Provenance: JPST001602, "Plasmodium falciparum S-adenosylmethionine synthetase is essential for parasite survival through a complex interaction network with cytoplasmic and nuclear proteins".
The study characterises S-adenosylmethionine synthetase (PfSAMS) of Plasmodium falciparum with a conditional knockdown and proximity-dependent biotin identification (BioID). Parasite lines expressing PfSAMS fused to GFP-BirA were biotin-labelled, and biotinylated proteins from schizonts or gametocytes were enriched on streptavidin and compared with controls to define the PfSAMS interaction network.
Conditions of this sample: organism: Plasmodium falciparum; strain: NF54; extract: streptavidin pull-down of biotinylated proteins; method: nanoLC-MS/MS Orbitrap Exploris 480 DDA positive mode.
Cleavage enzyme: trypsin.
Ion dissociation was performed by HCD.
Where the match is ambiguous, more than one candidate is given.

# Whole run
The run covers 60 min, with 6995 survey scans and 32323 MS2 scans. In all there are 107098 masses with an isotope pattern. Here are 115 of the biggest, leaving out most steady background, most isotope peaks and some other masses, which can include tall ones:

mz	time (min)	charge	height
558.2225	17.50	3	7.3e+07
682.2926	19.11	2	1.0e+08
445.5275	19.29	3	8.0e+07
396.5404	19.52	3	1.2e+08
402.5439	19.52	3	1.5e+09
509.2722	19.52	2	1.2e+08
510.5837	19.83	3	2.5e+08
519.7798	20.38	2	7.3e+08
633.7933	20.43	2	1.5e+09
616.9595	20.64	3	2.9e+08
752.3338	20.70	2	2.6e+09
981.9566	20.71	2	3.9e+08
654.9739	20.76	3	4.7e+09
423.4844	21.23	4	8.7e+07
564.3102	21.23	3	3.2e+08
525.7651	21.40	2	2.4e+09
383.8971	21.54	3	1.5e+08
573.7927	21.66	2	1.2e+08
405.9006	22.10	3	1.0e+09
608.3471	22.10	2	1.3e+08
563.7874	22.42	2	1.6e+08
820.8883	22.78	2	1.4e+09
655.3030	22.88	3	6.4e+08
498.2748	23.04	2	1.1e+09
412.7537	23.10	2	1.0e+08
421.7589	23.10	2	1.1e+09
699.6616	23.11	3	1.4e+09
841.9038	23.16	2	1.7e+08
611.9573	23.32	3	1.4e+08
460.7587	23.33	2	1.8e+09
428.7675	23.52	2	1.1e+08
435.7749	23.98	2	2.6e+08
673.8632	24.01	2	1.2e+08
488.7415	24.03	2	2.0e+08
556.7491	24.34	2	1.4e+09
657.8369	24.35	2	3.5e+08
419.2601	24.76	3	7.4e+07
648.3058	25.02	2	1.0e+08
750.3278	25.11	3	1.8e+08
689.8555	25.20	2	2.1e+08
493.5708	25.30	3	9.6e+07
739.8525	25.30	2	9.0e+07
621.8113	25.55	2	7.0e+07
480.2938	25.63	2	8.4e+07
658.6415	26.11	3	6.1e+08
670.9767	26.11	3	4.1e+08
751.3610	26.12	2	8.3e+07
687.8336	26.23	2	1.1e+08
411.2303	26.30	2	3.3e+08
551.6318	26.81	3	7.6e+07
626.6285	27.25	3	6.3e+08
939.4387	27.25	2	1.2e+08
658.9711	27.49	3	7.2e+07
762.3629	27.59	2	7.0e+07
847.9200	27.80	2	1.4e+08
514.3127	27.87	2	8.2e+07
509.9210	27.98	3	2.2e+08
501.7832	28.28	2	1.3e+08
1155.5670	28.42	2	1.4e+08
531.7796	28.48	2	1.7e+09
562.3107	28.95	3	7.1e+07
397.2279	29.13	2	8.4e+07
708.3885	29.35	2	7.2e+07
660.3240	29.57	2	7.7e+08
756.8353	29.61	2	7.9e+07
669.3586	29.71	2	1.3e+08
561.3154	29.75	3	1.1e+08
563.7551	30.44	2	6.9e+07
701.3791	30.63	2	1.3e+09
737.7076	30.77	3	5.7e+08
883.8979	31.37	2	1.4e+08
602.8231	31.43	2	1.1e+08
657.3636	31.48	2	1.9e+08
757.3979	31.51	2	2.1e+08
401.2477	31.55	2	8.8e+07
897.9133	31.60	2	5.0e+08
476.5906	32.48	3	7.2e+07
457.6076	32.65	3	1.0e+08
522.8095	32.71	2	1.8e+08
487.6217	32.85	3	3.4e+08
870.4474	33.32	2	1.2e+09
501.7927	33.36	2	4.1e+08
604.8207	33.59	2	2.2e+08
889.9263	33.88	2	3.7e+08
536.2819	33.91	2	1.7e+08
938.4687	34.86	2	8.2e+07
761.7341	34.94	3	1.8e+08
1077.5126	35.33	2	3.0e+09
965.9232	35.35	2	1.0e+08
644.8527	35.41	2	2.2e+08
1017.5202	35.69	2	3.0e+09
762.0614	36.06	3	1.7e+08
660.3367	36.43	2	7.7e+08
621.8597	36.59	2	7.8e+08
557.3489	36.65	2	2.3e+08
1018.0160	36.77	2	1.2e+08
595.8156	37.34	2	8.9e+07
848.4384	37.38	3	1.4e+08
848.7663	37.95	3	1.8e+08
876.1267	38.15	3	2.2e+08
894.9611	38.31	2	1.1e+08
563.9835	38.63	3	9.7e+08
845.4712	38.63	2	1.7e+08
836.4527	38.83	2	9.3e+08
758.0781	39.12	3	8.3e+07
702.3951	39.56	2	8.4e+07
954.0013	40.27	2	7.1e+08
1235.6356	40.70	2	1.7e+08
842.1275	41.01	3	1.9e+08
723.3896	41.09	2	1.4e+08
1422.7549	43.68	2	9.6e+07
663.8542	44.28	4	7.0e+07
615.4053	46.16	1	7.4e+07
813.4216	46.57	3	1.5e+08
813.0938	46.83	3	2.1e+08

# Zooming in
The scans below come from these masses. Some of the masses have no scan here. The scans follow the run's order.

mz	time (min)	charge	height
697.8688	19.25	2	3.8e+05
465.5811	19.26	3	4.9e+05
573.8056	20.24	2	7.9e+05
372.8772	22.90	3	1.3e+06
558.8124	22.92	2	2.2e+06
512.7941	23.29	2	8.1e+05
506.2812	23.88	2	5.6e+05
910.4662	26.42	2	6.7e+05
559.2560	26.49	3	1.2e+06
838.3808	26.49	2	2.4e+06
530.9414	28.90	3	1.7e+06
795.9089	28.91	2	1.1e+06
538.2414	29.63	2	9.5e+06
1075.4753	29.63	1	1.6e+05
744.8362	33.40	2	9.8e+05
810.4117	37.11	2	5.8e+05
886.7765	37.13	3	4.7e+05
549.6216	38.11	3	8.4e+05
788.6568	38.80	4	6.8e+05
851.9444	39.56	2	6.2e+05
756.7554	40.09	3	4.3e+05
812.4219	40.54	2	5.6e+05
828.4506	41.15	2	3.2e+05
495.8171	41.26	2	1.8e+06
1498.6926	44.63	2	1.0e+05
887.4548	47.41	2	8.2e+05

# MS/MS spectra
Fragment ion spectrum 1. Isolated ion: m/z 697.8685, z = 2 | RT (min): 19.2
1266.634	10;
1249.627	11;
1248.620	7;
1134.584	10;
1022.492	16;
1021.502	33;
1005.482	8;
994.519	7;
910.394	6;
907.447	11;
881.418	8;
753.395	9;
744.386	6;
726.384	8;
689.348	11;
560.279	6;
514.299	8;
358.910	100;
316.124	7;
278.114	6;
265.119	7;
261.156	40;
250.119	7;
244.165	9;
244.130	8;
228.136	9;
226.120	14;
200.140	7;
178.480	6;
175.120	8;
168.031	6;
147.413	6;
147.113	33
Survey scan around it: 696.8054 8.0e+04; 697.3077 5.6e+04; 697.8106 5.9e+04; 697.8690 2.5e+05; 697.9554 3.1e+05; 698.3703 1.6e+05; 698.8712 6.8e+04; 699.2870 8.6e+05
Peptide matches:
1. KGNTLETYNINK 0.99
Annotation:
  147.113 y1
  200.140 int(NI-CO)
  228.136 int(NI)
  244.130 y2-NH3
  250.119 int(YN-CO)
  261.156 y2
  265.119 int(TY)
  278.114 int(YN)
  514.299 b5
  689.348 precursor-NH3++
  726.384 b7-H2O
  744.386 b7
  907.447 b8
  994.519 y8
  1021.502 b9
  1134.584 b10
  1248.620 b11
  1249.627 y11-NH3
  1266.634 y11

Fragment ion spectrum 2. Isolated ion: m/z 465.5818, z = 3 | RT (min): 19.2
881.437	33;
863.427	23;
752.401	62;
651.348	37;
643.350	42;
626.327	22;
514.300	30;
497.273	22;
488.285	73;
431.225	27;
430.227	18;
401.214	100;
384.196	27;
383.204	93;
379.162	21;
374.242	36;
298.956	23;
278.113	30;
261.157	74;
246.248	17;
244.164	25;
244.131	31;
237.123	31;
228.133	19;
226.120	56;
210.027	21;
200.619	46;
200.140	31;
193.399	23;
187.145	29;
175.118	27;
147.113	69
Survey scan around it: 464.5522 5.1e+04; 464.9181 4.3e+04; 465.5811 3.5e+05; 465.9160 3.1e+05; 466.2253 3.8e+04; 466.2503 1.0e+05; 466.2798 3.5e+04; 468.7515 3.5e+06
Same neutral mass as scan 1, in a different charge state and at about the same time. The peaks in common include scan 1's b5, y1 and y2.
Peptide matches:
1. KGNTLETYNINK 0.99
Annotation:
  147.113 y1
  200.140 int(NI-CO)
  228.133 int(NI)
  244.131 y2-NH3
  261.157 y2
  278.113 int(YN)
  374.242 y3
  379.162 int(TYN)
  383.204 b4-H2O
  401.214 b4
  488.285 y4
  497.273 b5-NH3
  514.300 b5
  643.350 b6
  651.348 y5
  752.401 y6
  863.427 y7-H2O
  881.437 y7

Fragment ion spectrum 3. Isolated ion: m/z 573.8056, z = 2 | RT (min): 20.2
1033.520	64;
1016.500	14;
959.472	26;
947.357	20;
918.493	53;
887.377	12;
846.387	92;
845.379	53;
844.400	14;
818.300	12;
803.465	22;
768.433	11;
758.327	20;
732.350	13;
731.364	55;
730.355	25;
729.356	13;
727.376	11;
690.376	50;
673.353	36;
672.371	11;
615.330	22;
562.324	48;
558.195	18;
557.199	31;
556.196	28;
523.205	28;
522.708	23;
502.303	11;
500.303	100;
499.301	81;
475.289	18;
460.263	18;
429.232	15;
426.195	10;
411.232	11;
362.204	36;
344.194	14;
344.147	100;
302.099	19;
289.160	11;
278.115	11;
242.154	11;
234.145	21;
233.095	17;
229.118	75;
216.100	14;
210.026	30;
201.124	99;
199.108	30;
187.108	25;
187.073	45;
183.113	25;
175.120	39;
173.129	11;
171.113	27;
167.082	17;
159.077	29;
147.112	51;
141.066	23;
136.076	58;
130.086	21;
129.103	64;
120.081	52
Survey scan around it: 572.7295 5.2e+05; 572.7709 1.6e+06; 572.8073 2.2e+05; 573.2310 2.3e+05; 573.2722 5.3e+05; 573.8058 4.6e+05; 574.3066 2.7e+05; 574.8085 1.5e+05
Peptide matches:
1. IDDIQSIQSK 0.99
Annotation:
  129.103 y1-H2O
  130.086 y1-NH3
  147.112 y1
  201.124 a2
  229.118 b2
  234.145 y2
  344.147 b3
  344.194 y3-H2O
  362.204 y3
  475.289 y4
  562.324 y5
  672.371 y6-H2O
  673.353 y6-NH3
  690.376 y6
  803.465 y7
  918.493 y8
  1016.500 y9-NH3
  1033.520 y9

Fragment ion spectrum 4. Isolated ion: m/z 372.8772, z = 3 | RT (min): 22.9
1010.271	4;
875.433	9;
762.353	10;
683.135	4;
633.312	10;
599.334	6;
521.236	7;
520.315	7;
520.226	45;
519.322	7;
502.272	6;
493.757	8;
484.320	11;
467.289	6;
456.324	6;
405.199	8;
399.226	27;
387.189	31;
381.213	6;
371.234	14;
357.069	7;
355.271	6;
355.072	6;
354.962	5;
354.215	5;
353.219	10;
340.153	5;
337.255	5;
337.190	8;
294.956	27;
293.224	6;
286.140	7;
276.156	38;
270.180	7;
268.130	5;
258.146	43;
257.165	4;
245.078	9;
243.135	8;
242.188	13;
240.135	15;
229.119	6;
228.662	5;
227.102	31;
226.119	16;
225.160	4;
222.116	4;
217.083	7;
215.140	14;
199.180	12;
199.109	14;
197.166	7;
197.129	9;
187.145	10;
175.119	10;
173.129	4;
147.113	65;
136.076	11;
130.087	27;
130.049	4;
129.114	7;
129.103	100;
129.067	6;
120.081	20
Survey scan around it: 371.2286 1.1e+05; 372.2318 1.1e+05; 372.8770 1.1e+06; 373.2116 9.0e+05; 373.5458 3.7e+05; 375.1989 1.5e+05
Peptide matches:
1. LKLEIDEEK 0.98
Annotation:
  129.103 y1-H2O
  130.087 y1-NH3
  147.113 y1
  225.160 b2-NH3
  242.188 b2
  258.146 y2-H2O
  276.156 y2
  355.271 b3
  387.189 y3-H2O
  405.199 y3
  467.289 b4-NH3
  484.320 b4
  493.757 y8-NH3++
  502.272 y8++
  520.226 y4
  633.312 y5
  762.353 y6
  875.433 y7

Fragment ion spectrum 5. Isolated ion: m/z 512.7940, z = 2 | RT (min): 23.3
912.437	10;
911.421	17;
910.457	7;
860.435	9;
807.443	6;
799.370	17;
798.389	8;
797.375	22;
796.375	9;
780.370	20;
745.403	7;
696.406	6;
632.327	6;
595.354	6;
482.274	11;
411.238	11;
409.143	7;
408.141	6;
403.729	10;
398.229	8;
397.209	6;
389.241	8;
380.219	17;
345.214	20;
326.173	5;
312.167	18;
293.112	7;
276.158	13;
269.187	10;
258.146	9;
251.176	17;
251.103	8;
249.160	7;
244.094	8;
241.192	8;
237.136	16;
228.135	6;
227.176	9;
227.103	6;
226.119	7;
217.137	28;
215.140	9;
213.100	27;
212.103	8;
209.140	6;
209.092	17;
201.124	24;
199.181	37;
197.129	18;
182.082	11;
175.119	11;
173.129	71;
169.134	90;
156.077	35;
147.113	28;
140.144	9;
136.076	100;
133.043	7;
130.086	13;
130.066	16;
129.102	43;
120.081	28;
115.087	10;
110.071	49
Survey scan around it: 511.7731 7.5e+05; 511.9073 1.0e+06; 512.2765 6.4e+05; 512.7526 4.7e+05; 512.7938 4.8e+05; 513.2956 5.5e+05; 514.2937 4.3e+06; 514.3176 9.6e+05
Peptide matches:
1. TVQTIAVVGH 0.99
Annotation:
  110.071 Imm-H
  156.077 y1
  173.129 a2
  201.124 b2
  213.100 y2
  312.167 y3
  403.729 y8-H2O++
  411.238 y4
  482.274 y5
  595.354 y6
  696.406 y7
  807.443 y8-NH3

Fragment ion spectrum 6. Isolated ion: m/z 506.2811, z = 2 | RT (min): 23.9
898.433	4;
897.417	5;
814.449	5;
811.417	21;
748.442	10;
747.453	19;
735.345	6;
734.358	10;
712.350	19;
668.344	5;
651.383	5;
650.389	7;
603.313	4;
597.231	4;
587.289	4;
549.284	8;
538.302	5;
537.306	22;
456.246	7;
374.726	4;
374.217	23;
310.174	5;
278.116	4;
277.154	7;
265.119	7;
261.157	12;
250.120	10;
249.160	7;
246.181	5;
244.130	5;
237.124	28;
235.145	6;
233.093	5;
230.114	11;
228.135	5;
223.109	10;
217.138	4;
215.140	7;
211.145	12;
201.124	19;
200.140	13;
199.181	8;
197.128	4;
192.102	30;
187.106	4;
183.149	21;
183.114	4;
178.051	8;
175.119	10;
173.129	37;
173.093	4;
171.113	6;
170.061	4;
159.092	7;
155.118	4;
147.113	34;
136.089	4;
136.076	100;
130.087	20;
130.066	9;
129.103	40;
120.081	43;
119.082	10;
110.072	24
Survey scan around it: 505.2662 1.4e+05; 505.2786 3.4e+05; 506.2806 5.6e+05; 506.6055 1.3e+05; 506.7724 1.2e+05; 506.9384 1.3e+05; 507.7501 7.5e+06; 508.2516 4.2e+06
Peptide matches:
1. YTPIYINK 0.99
Annotation:
  129.103 y1-H2O
  130.087 y1-NH3
  136.076 Imm-Y
  147.113 y1
  237.124 a2
  244.130 y2-NH3
  261.157 y2
  265.119 b2
  537.306 y4
  650.389 y5
  747.453 y6

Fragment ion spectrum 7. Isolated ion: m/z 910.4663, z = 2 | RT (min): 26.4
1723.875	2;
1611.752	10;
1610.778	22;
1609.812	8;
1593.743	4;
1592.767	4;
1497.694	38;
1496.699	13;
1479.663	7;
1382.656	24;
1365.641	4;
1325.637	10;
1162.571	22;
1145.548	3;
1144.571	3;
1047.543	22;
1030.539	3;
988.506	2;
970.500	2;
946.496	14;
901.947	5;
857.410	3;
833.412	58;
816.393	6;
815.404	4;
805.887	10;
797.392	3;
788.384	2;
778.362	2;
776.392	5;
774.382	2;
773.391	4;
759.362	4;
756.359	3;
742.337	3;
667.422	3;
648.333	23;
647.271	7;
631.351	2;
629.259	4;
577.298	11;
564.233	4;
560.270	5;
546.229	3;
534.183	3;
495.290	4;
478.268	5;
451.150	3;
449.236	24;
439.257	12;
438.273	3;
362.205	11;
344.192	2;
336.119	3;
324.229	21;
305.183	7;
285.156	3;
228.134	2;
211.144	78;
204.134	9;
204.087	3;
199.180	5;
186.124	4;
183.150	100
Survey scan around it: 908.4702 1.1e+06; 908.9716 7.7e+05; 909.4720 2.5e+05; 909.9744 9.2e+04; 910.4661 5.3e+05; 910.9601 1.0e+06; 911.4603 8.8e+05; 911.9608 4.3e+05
Peptide matches:
1. PILNGYDTIGQAQSGTGK 0.99
Annotation:
  183.150 a2
  186.124 y2-H2O
  204.134 y2
  211.144 b2
  228.134 int(LN)
  285.156 int(LNG)
  305.183 y3
  324.229 b3
  336.119 int(GYD)
  344.192 y4-H2O
  362.205 y4
  438.273 b4
  449.236 y5
  478.268 b5-NH3
  495.290 b5
  560.270 y6-NH3
  577.298 y6
  648.333 y7
  756.359 b7-NH3
  759.362 y8-NH3
  773.391 b7
  776.392 y8
  815.404 y9-H2O
  816.393 y9-NH3
  833.412 y9
  857.410 b8-NH3
  901.947 precursor-NH3++
  946.496 y10
  970.500 b9-NH3
  1047.543 y11
  1144.571 y12-H2O
  1145.548 y12-NH3
  1162.571 y12
  1325.637 y13
  1365.641 y14-NH3
  1382.656 y14
  1479.663 y15-NH3
  1496.699 y15
  1592.767 y16-NH3

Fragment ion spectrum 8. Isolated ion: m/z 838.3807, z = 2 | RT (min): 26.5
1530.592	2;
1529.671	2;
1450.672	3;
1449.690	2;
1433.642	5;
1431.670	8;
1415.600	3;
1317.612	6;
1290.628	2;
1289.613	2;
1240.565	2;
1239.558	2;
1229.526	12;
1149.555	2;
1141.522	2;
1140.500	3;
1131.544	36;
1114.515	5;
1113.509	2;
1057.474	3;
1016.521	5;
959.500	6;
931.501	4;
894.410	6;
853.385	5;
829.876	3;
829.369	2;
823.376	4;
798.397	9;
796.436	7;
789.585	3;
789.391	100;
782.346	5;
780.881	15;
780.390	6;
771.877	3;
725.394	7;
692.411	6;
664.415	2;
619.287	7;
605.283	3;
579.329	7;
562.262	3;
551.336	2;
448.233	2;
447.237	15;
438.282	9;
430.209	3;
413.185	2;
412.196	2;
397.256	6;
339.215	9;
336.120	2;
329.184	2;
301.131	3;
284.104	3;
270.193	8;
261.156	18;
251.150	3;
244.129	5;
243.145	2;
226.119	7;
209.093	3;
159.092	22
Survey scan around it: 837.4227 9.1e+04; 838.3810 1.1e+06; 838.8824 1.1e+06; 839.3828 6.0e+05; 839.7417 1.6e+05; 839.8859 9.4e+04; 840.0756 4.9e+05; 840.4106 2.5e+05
Peptide matches:
1. RLS(+79.97)VSAEAYGDWNK 0.99
Annotation:
  159.092 Imm-W
  243.145 y2-H2O
  244.129 y2-NH3
  261.156 y2
  270.193 b2
  301.131 int(WN)
  336.120 int(YGD)
  339.215 b3-H3PO4
  412.196 b7++
  430.209 y3-NH3
  438.282 b4-H3PO4
  447.237 y3
  562.262 y4
  605.283 b5-H2O
  619.287 y5
  725.394 b7-H3PO4
  782.346 y6
  789.391 precursor-H3PO4++
  796.436 b8-H3PO4
  823.376 b7
  829.369 precursor-H2O++
  829.876 precursor-NH3++
  853.385 y7
  894.410 b8
  959.500 b9-H3PO4
  1016.521 b10-H3PO4
  1057.474 b9
  1131.544 b11-H3PO4
  1140.500 y10
  1229.526 b11
  1239.558 y11
  1240.565 y11 isotope
  1317.612 b12-H3PO4
  1415.600 b12
  1431.670 b13-H3PO4

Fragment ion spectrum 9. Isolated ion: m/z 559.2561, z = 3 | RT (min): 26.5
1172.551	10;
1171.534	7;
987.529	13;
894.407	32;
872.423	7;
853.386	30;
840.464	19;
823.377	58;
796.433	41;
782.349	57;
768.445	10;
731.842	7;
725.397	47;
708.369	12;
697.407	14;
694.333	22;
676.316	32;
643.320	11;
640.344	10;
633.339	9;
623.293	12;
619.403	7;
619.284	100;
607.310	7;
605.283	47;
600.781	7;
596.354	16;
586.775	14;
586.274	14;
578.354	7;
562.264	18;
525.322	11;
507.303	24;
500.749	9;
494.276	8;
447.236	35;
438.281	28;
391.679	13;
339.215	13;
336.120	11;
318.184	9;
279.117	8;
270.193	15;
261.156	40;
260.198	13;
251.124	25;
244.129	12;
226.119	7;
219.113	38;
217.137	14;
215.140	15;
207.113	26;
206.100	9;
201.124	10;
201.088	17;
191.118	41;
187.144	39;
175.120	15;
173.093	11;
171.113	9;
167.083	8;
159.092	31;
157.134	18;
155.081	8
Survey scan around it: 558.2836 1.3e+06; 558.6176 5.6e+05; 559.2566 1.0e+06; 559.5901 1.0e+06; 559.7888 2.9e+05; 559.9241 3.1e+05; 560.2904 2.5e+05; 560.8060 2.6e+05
Same neutral mass as scan 8, in a different charge state and at about the same time. The peaks in common include that scan's b7, b8, y2, y3, y4, y5, y6 and y7.
Peptide matches:
1. RLS(+79.97)VSAEAYGDWNK 0.98
Annotation:
  159.092 Imm-W
  173.093 int(AE-CO)
  201.088 int(AE)
  244.129 y2-NH3
  261.156 y2
  270.193 b2
  336.120 int(YGD)
  339.215 b3-H3PO4
  391.679 y6++
  438.281 b4-H3PO4
  447.236 y3
  562.264 y4
  596.354 b6-H3PO4
  605.283 b5-H2O
  619.284 y5
  623.293 b5
  676.316 b6-H2O
  694.333 b6
  725.397 b7-H3PO4
  782.349 y6
  796.433 b8-H3PO4
  823.377 b7
  853.386 y7
  894.407 b8

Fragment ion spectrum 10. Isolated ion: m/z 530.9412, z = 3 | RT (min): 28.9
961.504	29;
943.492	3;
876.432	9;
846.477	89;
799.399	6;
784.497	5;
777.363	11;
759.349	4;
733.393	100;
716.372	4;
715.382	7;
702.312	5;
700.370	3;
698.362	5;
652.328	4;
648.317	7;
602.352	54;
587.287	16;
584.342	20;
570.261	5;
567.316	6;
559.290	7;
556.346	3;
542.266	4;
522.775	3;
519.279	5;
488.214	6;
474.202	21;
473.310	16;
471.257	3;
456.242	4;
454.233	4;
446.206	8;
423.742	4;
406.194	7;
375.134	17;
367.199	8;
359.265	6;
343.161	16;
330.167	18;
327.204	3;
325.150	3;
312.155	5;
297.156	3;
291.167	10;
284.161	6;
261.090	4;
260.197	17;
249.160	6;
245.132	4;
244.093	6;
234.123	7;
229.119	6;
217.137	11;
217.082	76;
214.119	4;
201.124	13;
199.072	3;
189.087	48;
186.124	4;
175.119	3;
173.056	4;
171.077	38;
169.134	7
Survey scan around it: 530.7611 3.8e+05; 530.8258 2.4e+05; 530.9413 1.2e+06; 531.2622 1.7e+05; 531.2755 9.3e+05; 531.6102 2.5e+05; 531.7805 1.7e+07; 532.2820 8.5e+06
Peptide matches:
1. KIDNLMVEELDGSK 0.90
Annotation:
  284.161 b5-NH3++
  291.167 y3
  406.194 y4
  454.233 b4-NH3
  471.257 b4
  519.279 y5
  556.346 a5
  567.316 b5-NH3
  584.342 b5
  648.317 y6
  698.362 b6-NH3
  715.382 b6
  759.349 y7-H2O
  777.363 y7
  876.432 y8
  943.492 b8
Probably mixed in: TDLMENVIK (2+), giving b2 217.082, y2 260.197, b3 330.167, y3 359.265, y4 473.310, y5 602.352, y6 733.393, y7 846.477, y8 961.504

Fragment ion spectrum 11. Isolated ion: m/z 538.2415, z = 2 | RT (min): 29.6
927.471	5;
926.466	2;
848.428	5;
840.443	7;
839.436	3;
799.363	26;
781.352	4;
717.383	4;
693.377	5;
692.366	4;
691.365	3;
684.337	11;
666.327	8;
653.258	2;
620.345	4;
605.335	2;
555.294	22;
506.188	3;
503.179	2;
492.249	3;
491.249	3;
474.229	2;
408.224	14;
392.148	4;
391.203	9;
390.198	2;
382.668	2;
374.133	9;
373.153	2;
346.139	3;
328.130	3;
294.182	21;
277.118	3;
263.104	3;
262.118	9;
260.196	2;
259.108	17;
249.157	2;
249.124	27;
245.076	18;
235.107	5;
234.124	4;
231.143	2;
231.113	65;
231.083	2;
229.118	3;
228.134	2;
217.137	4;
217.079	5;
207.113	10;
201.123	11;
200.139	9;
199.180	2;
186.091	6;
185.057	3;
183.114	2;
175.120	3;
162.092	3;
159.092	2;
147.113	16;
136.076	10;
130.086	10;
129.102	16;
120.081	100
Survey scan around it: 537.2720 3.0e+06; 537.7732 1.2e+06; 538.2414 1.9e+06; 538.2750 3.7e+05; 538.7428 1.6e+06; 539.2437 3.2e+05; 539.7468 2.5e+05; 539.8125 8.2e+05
Peptide matches:
1. EFDEFNFK 0.99
Annotation:
  120.081 Imm-F
  129.102 y1-H2O
  130.086 y1-NH3
  147.113 y1
  234.124 int(FN-CO)
  235.107 int(FD-CO)
  245.076 int(DE)
  249.124 a2
  259.108 b2-H2O
  262.118 int(FN)
  263.104 int(FD)
  277.118 b2
  294.182 y2
  374.133 b3-H2O
  391.203 y3-NH3
  392.148 b3
  408.224 y3
  503.179 b4-H2O
  506.188 int(DEFN)
  555.294 y4
  666.327 y5-H2O
  684.337 y5
  781.352 y6-H2O
  799.363 y6

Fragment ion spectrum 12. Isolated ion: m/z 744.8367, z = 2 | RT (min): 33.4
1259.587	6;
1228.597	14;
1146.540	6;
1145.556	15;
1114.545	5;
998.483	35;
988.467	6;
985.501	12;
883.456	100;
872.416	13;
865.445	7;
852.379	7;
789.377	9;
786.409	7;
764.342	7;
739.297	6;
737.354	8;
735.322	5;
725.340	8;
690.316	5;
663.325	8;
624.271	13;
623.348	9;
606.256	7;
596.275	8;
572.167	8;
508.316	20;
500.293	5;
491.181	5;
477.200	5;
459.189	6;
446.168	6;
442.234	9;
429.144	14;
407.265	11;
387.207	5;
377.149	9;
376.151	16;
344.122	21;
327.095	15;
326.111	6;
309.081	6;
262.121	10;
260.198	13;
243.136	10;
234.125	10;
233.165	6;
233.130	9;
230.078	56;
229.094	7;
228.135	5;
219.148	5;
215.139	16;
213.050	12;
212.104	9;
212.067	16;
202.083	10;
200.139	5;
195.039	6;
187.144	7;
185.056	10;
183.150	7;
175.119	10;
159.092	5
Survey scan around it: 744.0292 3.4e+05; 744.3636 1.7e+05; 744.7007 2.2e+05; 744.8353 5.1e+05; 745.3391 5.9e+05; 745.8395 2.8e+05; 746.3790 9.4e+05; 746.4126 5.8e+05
Peptide matches:
1. DNNFDPYDTFIK 0.99
Annotation:
  202.083 a2
  212.067 b2-H2O
  213.050 b2-NH3
  229.094 int(NN)
  230.078 b2
  234.125 int(NF-CO)
  260.198 y2
  262.121 int(NF)
  326.111 b3-H2O
  327.095 b3-NH3
  344.122 b3
  376.151 int(DPY)
  377.149 int(NFD)
  407.265 y3
  442.234 y7++
  477.200 int(PYDT)
  491.181 b4
  508.316 y4
  623.348 y5
  624.271 int(PYDTF)
  737.354 int(PYDTFI)
  786.409 y6
  865.445 y7-H2O
  883.456 y7
  998.483 y8
  1145.556 y9
  1259.587 y10

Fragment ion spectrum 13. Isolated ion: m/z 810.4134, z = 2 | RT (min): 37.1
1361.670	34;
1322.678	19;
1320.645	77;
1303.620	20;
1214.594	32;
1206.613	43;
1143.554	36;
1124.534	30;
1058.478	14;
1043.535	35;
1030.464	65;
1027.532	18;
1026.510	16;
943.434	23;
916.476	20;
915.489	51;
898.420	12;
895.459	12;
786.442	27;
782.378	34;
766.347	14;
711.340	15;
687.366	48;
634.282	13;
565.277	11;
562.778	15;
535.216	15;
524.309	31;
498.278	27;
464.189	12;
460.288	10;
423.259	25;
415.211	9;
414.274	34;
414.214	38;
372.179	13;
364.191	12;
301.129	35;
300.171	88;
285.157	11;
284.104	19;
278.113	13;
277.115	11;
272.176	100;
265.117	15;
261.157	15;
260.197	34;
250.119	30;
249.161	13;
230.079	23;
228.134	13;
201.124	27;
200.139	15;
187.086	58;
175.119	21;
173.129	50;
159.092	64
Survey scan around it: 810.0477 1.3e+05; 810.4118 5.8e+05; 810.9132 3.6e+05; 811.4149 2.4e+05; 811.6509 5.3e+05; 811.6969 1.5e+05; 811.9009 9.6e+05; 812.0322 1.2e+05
Peptide matches:
1. LWNYQEVYTYLK 0.99
Annotation:
  159.092 Imm-W
  250.119 int(NY-CO)
  260.197 y2
  265.117 int(YT)
  272.176 a2
  278.113 int(NY)
  300.171 b2
  301.129 int(WN)
  414.214 b3
  423.259 y3
  524.309 y4
  535.216 int(NYQE)
  687.366 y5
  786.442 y6
  915.489 y7
  1026.510 y8-NH3
  1043.535 y8
  1206.613 y9
  1303.620 y10-NH3
  1320.645 y10

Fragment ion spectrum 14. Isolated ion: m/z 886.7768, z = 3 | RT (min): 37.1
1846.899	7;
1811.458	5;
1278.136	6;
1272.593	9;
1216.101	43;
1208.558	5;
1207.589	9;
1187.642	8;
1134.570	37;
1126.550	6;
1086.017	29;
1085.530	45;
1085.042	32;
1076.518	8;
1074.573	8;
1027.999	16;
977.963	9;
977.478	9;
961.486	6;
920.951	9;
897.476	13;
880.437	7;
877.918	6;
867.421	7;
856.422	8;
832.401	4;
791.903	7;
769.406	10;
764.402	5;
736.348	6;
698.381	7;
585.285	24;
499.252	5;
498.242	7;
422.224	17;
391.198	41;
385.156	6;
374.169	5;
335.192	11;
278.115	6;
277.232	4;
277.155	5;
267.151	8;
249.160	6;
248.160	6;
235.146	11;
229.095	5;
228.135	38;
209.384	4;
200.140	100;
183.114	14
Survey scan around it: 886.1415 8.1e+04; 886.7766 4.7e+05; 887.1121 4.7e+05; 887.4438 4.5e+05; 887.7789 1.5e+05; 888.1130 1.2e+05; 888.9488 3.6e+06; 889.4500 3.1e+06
Peptide matches:
1. NLYVNTLEERDEWVQALYSSTK 0.99
Annotation:
  200.140 a2
  228.135 b2
  248.160 y2
  249.160 int(LY-CO)
  277.155 int(LY)
  335.192 y3
  374.169 b3-NH3
  391.198 b3
  422.224 y4
  585.285 y5
  698.381 y6
  769.406 y7
  791.903 y13++
  856.422 y14++
  880.437 y8-NH3
  897.476 y8
  920.951 y15++
  977.478 y16++
  1027.999 y17++
  1076.518 b9
  1085.042 y18++
  1134.570 y19++
  1207.589 y20-NH3++
  1216.101 y20++

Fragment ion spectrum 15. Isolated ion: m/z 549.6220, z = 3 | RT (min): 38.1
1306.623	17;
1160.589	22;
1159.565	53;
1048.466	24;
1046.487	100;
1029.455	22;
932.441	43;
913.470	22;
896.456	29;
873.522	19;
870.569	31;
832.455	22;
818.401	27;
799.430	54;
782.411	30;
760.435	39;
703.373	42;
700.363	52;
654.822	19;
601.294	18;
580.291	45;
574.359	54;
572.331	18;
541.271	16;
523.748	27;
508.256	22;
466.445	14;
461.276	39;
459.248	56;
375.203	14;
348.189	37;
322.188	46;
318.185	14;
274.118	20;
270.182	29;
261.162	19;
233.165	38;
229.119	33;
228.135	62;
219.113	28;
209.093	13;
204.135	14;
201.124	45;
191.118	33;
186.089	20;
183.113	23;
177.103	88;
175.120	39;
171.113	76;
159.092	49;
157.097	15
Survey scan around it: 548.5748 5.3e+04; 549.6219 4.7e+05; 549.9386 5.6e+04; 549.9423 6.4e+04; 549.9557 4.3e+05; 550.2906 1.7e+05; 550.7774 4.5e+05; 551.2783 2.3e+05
Peptide matches:
1. IGVAFLNNDMLHFR 0.99
Annotation:
  171.113 b2
  175.120 y1
  228.135 int(GVA)
  270.182 b3
  318.185 int(VAF)
  322.188 y2
  375.203 int(FLN)
  459.248 y3
  523.748 y8++
  572.331 y4
  580.291 y9++
  654.822 b12-NH3++
  703.373 y5
  818.401 y6
  932.441 y7
  1029.455 y8-NH3
  1046.487 y8
  1159.565 y9

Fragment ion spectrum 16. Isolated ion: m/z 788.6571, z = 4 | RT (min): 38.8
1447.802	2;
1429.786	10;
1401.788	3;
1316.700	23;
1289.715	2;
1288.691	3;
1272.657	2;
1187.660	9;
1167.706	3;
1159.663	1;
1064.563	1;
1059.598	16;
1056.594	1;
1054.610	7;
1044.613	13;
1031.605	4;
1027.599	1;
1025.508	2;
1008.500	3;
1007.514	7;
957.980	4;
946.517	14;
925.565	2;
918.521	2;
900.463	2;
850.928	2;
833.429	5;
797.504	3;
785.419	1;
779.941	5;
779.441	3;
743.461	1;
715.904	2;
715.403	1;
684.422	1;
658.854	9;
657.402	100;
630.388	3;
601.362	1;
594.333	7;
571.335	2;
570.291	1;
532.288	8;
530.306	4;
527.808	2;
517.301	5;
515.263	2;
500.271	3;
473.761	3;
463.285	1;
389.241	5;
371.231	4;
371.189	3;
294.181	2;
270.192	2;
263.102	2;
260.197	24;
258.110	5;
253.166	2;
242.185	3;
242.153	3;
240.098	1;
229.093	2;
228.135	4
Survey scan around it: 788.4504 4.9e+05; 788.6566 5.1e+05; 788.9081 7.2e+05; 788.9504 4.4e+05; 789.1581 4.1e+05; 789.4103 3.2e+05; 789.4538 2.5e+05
Peptide matches:
1. ININDLNNNIVDVNNSIHNIEKEDIFK 0.90
Annotation:
  228.135 b2
  294.181 y2
  570.291 b5
  779.441 y6
  850.928 y14++
  900.463 y15++
  957.980 y16++
  1007.514 y17++
  1025.508 b9
  1272.657 y10

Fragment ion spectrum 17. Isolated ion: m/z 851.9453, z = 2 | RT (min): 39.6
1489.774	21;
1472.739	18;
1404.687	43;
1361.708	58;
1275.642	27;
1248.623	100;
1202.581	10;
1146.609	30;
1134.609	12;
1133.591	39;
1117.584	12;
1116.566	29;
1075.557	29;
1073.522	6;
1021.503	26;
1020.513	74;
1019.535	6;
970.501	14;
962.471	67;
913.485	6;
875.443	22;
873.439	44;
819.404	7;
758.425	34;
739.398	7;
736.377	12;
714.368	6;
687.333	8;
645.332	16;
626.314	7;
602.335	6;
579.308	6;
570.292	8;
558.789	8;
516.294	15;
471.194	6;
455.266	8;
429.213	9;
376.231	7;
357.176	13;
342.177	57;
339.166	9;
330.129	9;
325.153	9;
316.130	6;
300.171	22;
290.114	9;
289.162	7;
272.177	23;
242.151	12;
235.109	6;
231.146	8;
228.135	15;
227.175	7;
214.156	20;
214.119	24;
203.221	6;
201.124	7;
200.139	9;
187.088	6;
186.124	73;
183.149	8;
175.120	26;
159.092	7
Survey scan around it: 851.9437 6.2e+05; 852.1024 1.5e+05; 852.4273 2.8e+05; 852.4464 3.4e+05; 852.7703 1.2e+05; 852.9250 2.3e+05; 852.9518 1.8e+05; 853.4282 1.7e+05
Peptide matches:
1. NVQIDIFDIENINR 0.99
Annotation:
  175.120 y1
  186.124 a2
  200.139 int(VQ-CO)
  214.119 b2
  214.156 int(QI-CO)
  228.135 int(VQ)
  242.151 int(QI)
  289.162 y2
  325.153 b3-NH3
  342.177 b3
  357.176 int(QID)
  455.266 b4
  516.294 y4
  558.789 y9-NH3++
  570.292 b5
  645.332 y5
  736.377 y12-H2O++
  758.425 y6
  873.439 y7
  1020.513 y8
  1116.566 y9-NH3
  1133.591 y9
  1248.623 y10
  1361.708 y11
  1472.739 y12-NH3
  1489.774 y12
Probably mixed in: LWEEAISC(+57.02)LIQADR (2+), giving b2 300.171, b3 429.213, y7 875.443, y8 962.471, y9 1075.557, y11 1275.642, y12 1404.687

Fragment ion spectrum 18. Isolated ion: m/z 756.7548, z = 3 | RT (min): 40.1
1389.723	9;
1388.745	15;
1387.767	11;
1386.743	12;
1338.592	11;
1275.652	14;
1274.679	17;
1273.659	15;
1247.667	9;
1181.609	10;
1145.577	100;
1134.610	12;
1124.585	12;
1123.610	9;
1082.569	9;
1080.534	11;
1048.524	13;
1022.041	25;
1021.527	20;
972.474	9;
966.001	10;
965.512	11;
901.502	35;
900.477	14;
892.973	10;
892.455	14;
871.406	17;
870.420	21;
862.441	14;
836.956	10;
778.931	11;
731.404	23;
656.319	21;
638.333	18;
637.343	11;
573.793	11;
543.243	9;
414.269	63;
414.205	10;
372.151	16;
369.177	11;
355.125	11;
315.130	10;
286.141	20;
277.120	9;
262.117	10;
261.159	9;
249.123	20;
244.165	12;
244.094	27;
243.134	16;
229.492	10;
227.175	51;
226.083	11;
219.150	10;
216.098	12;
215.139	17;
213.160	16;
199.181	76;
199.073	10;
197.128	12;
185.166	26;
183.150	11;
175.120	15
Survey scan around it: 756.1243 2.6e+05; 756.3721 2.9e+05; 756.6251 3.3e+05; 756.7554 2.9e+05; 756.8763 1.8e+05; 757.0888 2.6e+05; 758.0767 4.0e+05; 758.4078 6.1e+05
Peptide matches:
1. LLLEQDGIIKPWMGGEISLR 0.99
Annotation:
  175.120 y1
  199.181 a2
  226.083 int(GGE-H2O)
  227.175 b2
  244.094 int(GGE)
  286.141 int(DGI)
  637.343 y11++
  731.404 y7
  778.931 y14++
  862.441 y8
  900.477 y16++
  1021.527 y18++
  1048.524 y9
  1145.577 y10
  1273.659 y11
  1386.743 y12

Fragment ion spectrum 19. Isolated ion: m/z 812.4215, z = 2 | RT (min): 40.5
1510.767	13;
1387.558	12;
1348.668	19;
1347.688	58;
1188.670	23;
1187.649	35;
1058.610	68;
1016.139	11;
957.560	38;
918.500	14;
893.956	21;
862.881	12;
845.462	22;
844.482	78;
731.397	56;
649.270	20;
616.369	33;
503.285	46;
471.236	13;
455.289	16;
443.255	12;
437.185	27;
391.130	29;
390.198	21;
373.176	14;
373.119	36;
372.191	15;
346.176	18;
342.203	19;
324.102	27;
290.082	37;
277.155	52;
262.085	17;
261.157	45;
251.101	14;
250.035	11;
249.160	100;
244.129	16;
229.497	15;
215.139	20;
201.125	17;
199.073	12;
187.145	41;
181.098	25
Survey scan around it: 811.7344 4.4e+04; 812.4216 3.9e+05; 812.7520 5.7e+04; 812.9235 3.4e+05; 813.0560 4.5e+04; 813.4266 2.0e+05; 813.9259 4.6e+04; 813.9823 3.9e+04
Peptide matches:
1. IYC(+57.02)ETIIDILENK 0.99
Annotation:
  187.145 int(TI-CO)
  215.139 int(TI)
  244.129 y2-NH3
  249.160 a2
  261.157 y2
  262.085 int(C(+57.02)E-CO)
  277.155 b2
  290.082 int(C(+57.02)E)
  324.102 int(YC(+57.02))
  342.203 int(IID)
  372.191 y3-H2O
  373.119 int(C(+57.02)ET-H2O)
  373.176 y3-NH3
  390.198 y3
  391.130 int(C(+57.02)ET)
  437.185 b3
  443.255 int(TIID)
  455.289 int(IIDI)
  503.285 y4
  616.369 y5
  649.270 b5-H2O
  731.397 y6
  844.482 y7
  957.560 y8
  1058.610 y9
  1187.649 y10
  1347.688 y11
  1510.767 y12

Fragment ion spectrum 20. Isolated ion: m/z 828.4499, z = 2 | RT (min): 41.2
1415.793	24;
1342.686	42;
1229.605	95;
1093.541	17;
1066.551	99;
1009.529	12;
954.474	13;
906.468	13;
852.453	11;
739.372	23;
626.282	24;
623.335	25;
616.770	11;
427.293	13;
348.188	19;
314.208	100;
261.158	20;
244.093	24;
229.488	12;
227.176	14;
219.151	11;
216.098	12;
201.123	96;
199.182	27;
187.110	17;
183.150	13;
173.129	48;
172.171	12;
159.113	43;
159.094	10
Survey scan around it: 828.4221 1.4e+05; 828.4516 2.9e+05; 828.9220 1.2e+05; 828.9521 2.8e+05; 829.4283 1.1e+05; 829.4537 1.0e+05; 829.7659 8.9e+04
Peptide matches:
1. SLILYGGTDIFESIK 0.90
Annotation:
  173.129 a2
  199.182 int(LI-CO)
  201.123 b2
  216.098 int(GGT)
  227.176 int(LI)
  261.158 int(IF)
  314.208 b3
  427.293 b4
  623.335 y5
  1009.529 y9
  1066.551 y10
  1229.605 y11
  1342.686 y12

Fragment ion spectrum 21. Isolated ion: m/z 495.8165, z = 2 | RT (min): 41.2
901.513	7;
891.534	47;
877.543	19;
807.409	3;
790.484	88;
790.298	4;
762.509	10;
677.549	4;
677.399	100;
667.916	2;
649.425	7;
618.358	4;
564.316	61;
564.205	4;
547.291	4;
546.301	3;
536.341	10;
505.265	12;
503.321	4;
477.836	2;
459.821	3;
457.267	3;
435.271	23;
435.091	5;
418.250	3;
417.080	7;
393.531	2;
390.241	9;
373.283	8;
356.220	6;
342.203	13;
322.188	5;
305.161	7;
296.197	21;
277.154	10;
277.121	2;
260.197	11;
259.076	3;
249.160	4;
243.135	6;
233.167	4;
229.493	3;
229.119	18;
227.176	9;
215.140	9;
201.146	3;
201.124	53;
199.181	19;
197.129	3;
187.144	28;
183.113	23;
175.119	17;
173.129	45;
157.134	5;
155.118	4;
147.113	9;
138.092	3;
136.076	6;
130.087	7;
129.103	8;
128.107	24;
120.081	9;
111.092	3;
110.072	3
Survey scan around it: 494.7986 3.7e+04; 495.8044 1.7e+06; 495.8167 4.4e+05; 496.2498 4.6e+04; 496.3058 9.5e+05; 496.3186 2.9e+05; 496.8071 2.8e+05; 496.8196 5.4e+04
Peptide matches:
1. IDLLYILK 0.50
2. LDLLYIIK 0.50
Annotation, assuming the first:
  129.103 y1-H2O
  130.087 y1-NH3
  136.076 Imm-Y
  147.113 y1
  201.124 a2
  229.119 b2
  260.197 y2
  342.203 b3
  373.283 y3
  390.241 int(LLY)
  503.321 int(LLYI)
  505.265 int(DLLY)
  536.341 y4
  618.358 b5
  649.425 y5
  762.509 y6
  877.543 y7
Probably mixed in: VTILELFR (2+), giving y1 175.119, y2 322.188, y3 435.271, y4 564.316, y5 677.399, y6 790.484, y7 891.534

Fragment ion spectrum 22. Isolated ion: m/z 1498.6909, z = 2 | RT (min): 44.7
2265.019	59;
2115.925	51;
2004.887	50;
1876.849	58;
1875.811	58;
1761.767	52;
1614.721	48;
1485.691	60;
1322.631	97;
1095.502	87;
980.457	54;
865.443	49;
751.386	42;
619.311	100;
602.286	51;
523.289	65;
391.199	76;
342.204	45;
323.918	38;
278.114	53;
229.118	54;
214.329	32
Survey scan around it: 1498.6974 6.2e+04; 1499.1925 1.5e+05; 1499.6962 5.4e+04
Peptide matches:
1. IDLYNLMQENFEYNIDDNIDNYVK selected as M+1 0.98
Annotation:
  229.118 b2
  278.114 int(YN)
  342.204 b3
  391.199 int(LYN)
  523.289 y4
  602.286 b5-NH3
  619.311 b5
  751.386 y6
  865.443 y7
  980.457 y8
  1095.502 y9
  1322.631 y11
  1485.691 y12
  1614.721 y13
  1761.767 y14
  1875.811 y15
  2004.887 y16
  2115.925 y17-NH3

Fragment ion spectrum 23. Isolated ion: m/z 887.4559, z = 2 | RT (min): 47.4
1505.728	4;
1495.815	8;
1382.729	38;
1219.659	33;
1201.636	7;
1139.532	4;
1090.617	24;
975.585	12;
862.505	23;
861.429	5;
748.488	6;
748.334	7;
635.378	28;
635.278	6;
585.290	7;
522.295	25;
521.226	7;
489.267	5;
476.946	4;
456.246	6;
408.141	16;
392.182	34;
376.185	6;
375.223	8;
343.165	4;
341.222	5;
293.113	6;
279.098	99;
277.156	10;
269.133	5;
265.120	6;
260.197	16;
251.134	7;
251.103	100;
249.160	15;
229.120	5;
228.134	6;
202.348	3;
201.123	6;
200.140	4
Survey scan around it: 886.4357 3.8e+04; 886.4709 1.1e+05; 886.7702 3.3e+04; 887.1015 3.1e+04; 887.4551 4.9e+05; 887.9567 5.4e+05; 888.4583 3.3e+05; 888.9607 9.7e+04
Peptide matches:
1. DYIYEDINILFDLK 0.99
Annotation:
  200.140 int(IN-CO)
  201.123 int(DI-CO)
  228.134 int(IN)
  229.120 int(DI)
  249.160 int(YI-CO)
  251.103 a2
  260.197 y2
  265.120 int(YE-CO)
  277.156 int(YI)
  279.098 b2
  293.113 int(YE)
  341.222 int(INI)
  375.223 y3
  376.185 int(LFD)
  392.182 b3
  408.141 int(YED)
  456.246 int(DINI)
  521.226 int(IYED)
  522.295 y4
  635.378 y5
  862.505 y7
  975.585 y8
  1090.617 y9
  1139.532 b9
  1219.659 y10
  1382.729 y11
  1495.815 y12

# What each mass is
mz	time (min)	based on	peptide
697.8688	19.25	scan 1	KGNTLETYNINK
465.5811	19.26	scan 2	KGNTLETYNINK
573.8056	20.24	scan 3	IDDIQSIQSK
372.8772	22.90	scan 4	LKLEIDEEK
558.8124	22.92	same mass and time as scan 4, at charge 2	LKLEIDEEK
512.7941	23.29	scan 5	TVQTIAVVGH
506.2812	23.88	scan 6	YTPIYINK
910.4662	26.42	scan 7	PILNGYDTIGQAQSGTGK
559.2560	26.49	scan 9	RLS(+79.97)VSAEAYGDWNK
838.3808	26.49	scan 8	RLS(+79.97)VSAEAYGDWNK
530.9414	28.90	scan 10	KIDNLMVEELDGSK
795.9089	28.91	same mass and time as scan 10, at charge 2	KIDNLMVEELDGSK
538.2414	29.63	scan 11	EFDEFNFK
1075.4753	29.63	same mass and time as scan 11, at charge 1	EFDEFNFK
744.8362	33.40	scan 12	DNNFDPYDTFIK
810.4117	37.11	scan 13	LWNYQEVYTYLK
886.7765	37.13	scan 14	NLYVNTLEERDEWVQALYSSTK
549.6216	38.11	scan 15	IGVAFLNNDMLHFR
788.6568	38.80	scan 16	ININDLNNNIVDVNNSIHNIEKEDIFK
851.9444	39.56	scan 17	NVQIDIFDIENINR
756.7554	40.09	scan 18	LLLEQDGIIKPWMGGEISLR
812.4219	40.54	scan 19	IYC(+57.02)ETIIDILENK
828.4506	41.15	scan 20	SLILYGGTDIFESIK
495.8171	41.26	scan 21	IDLLYILK (I or L uncertain)
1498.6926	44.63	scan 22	IDLYNLMQENFEYNIDDNIDNYVK selected as M+1
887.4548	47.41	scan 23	DYIYEDINILFDLK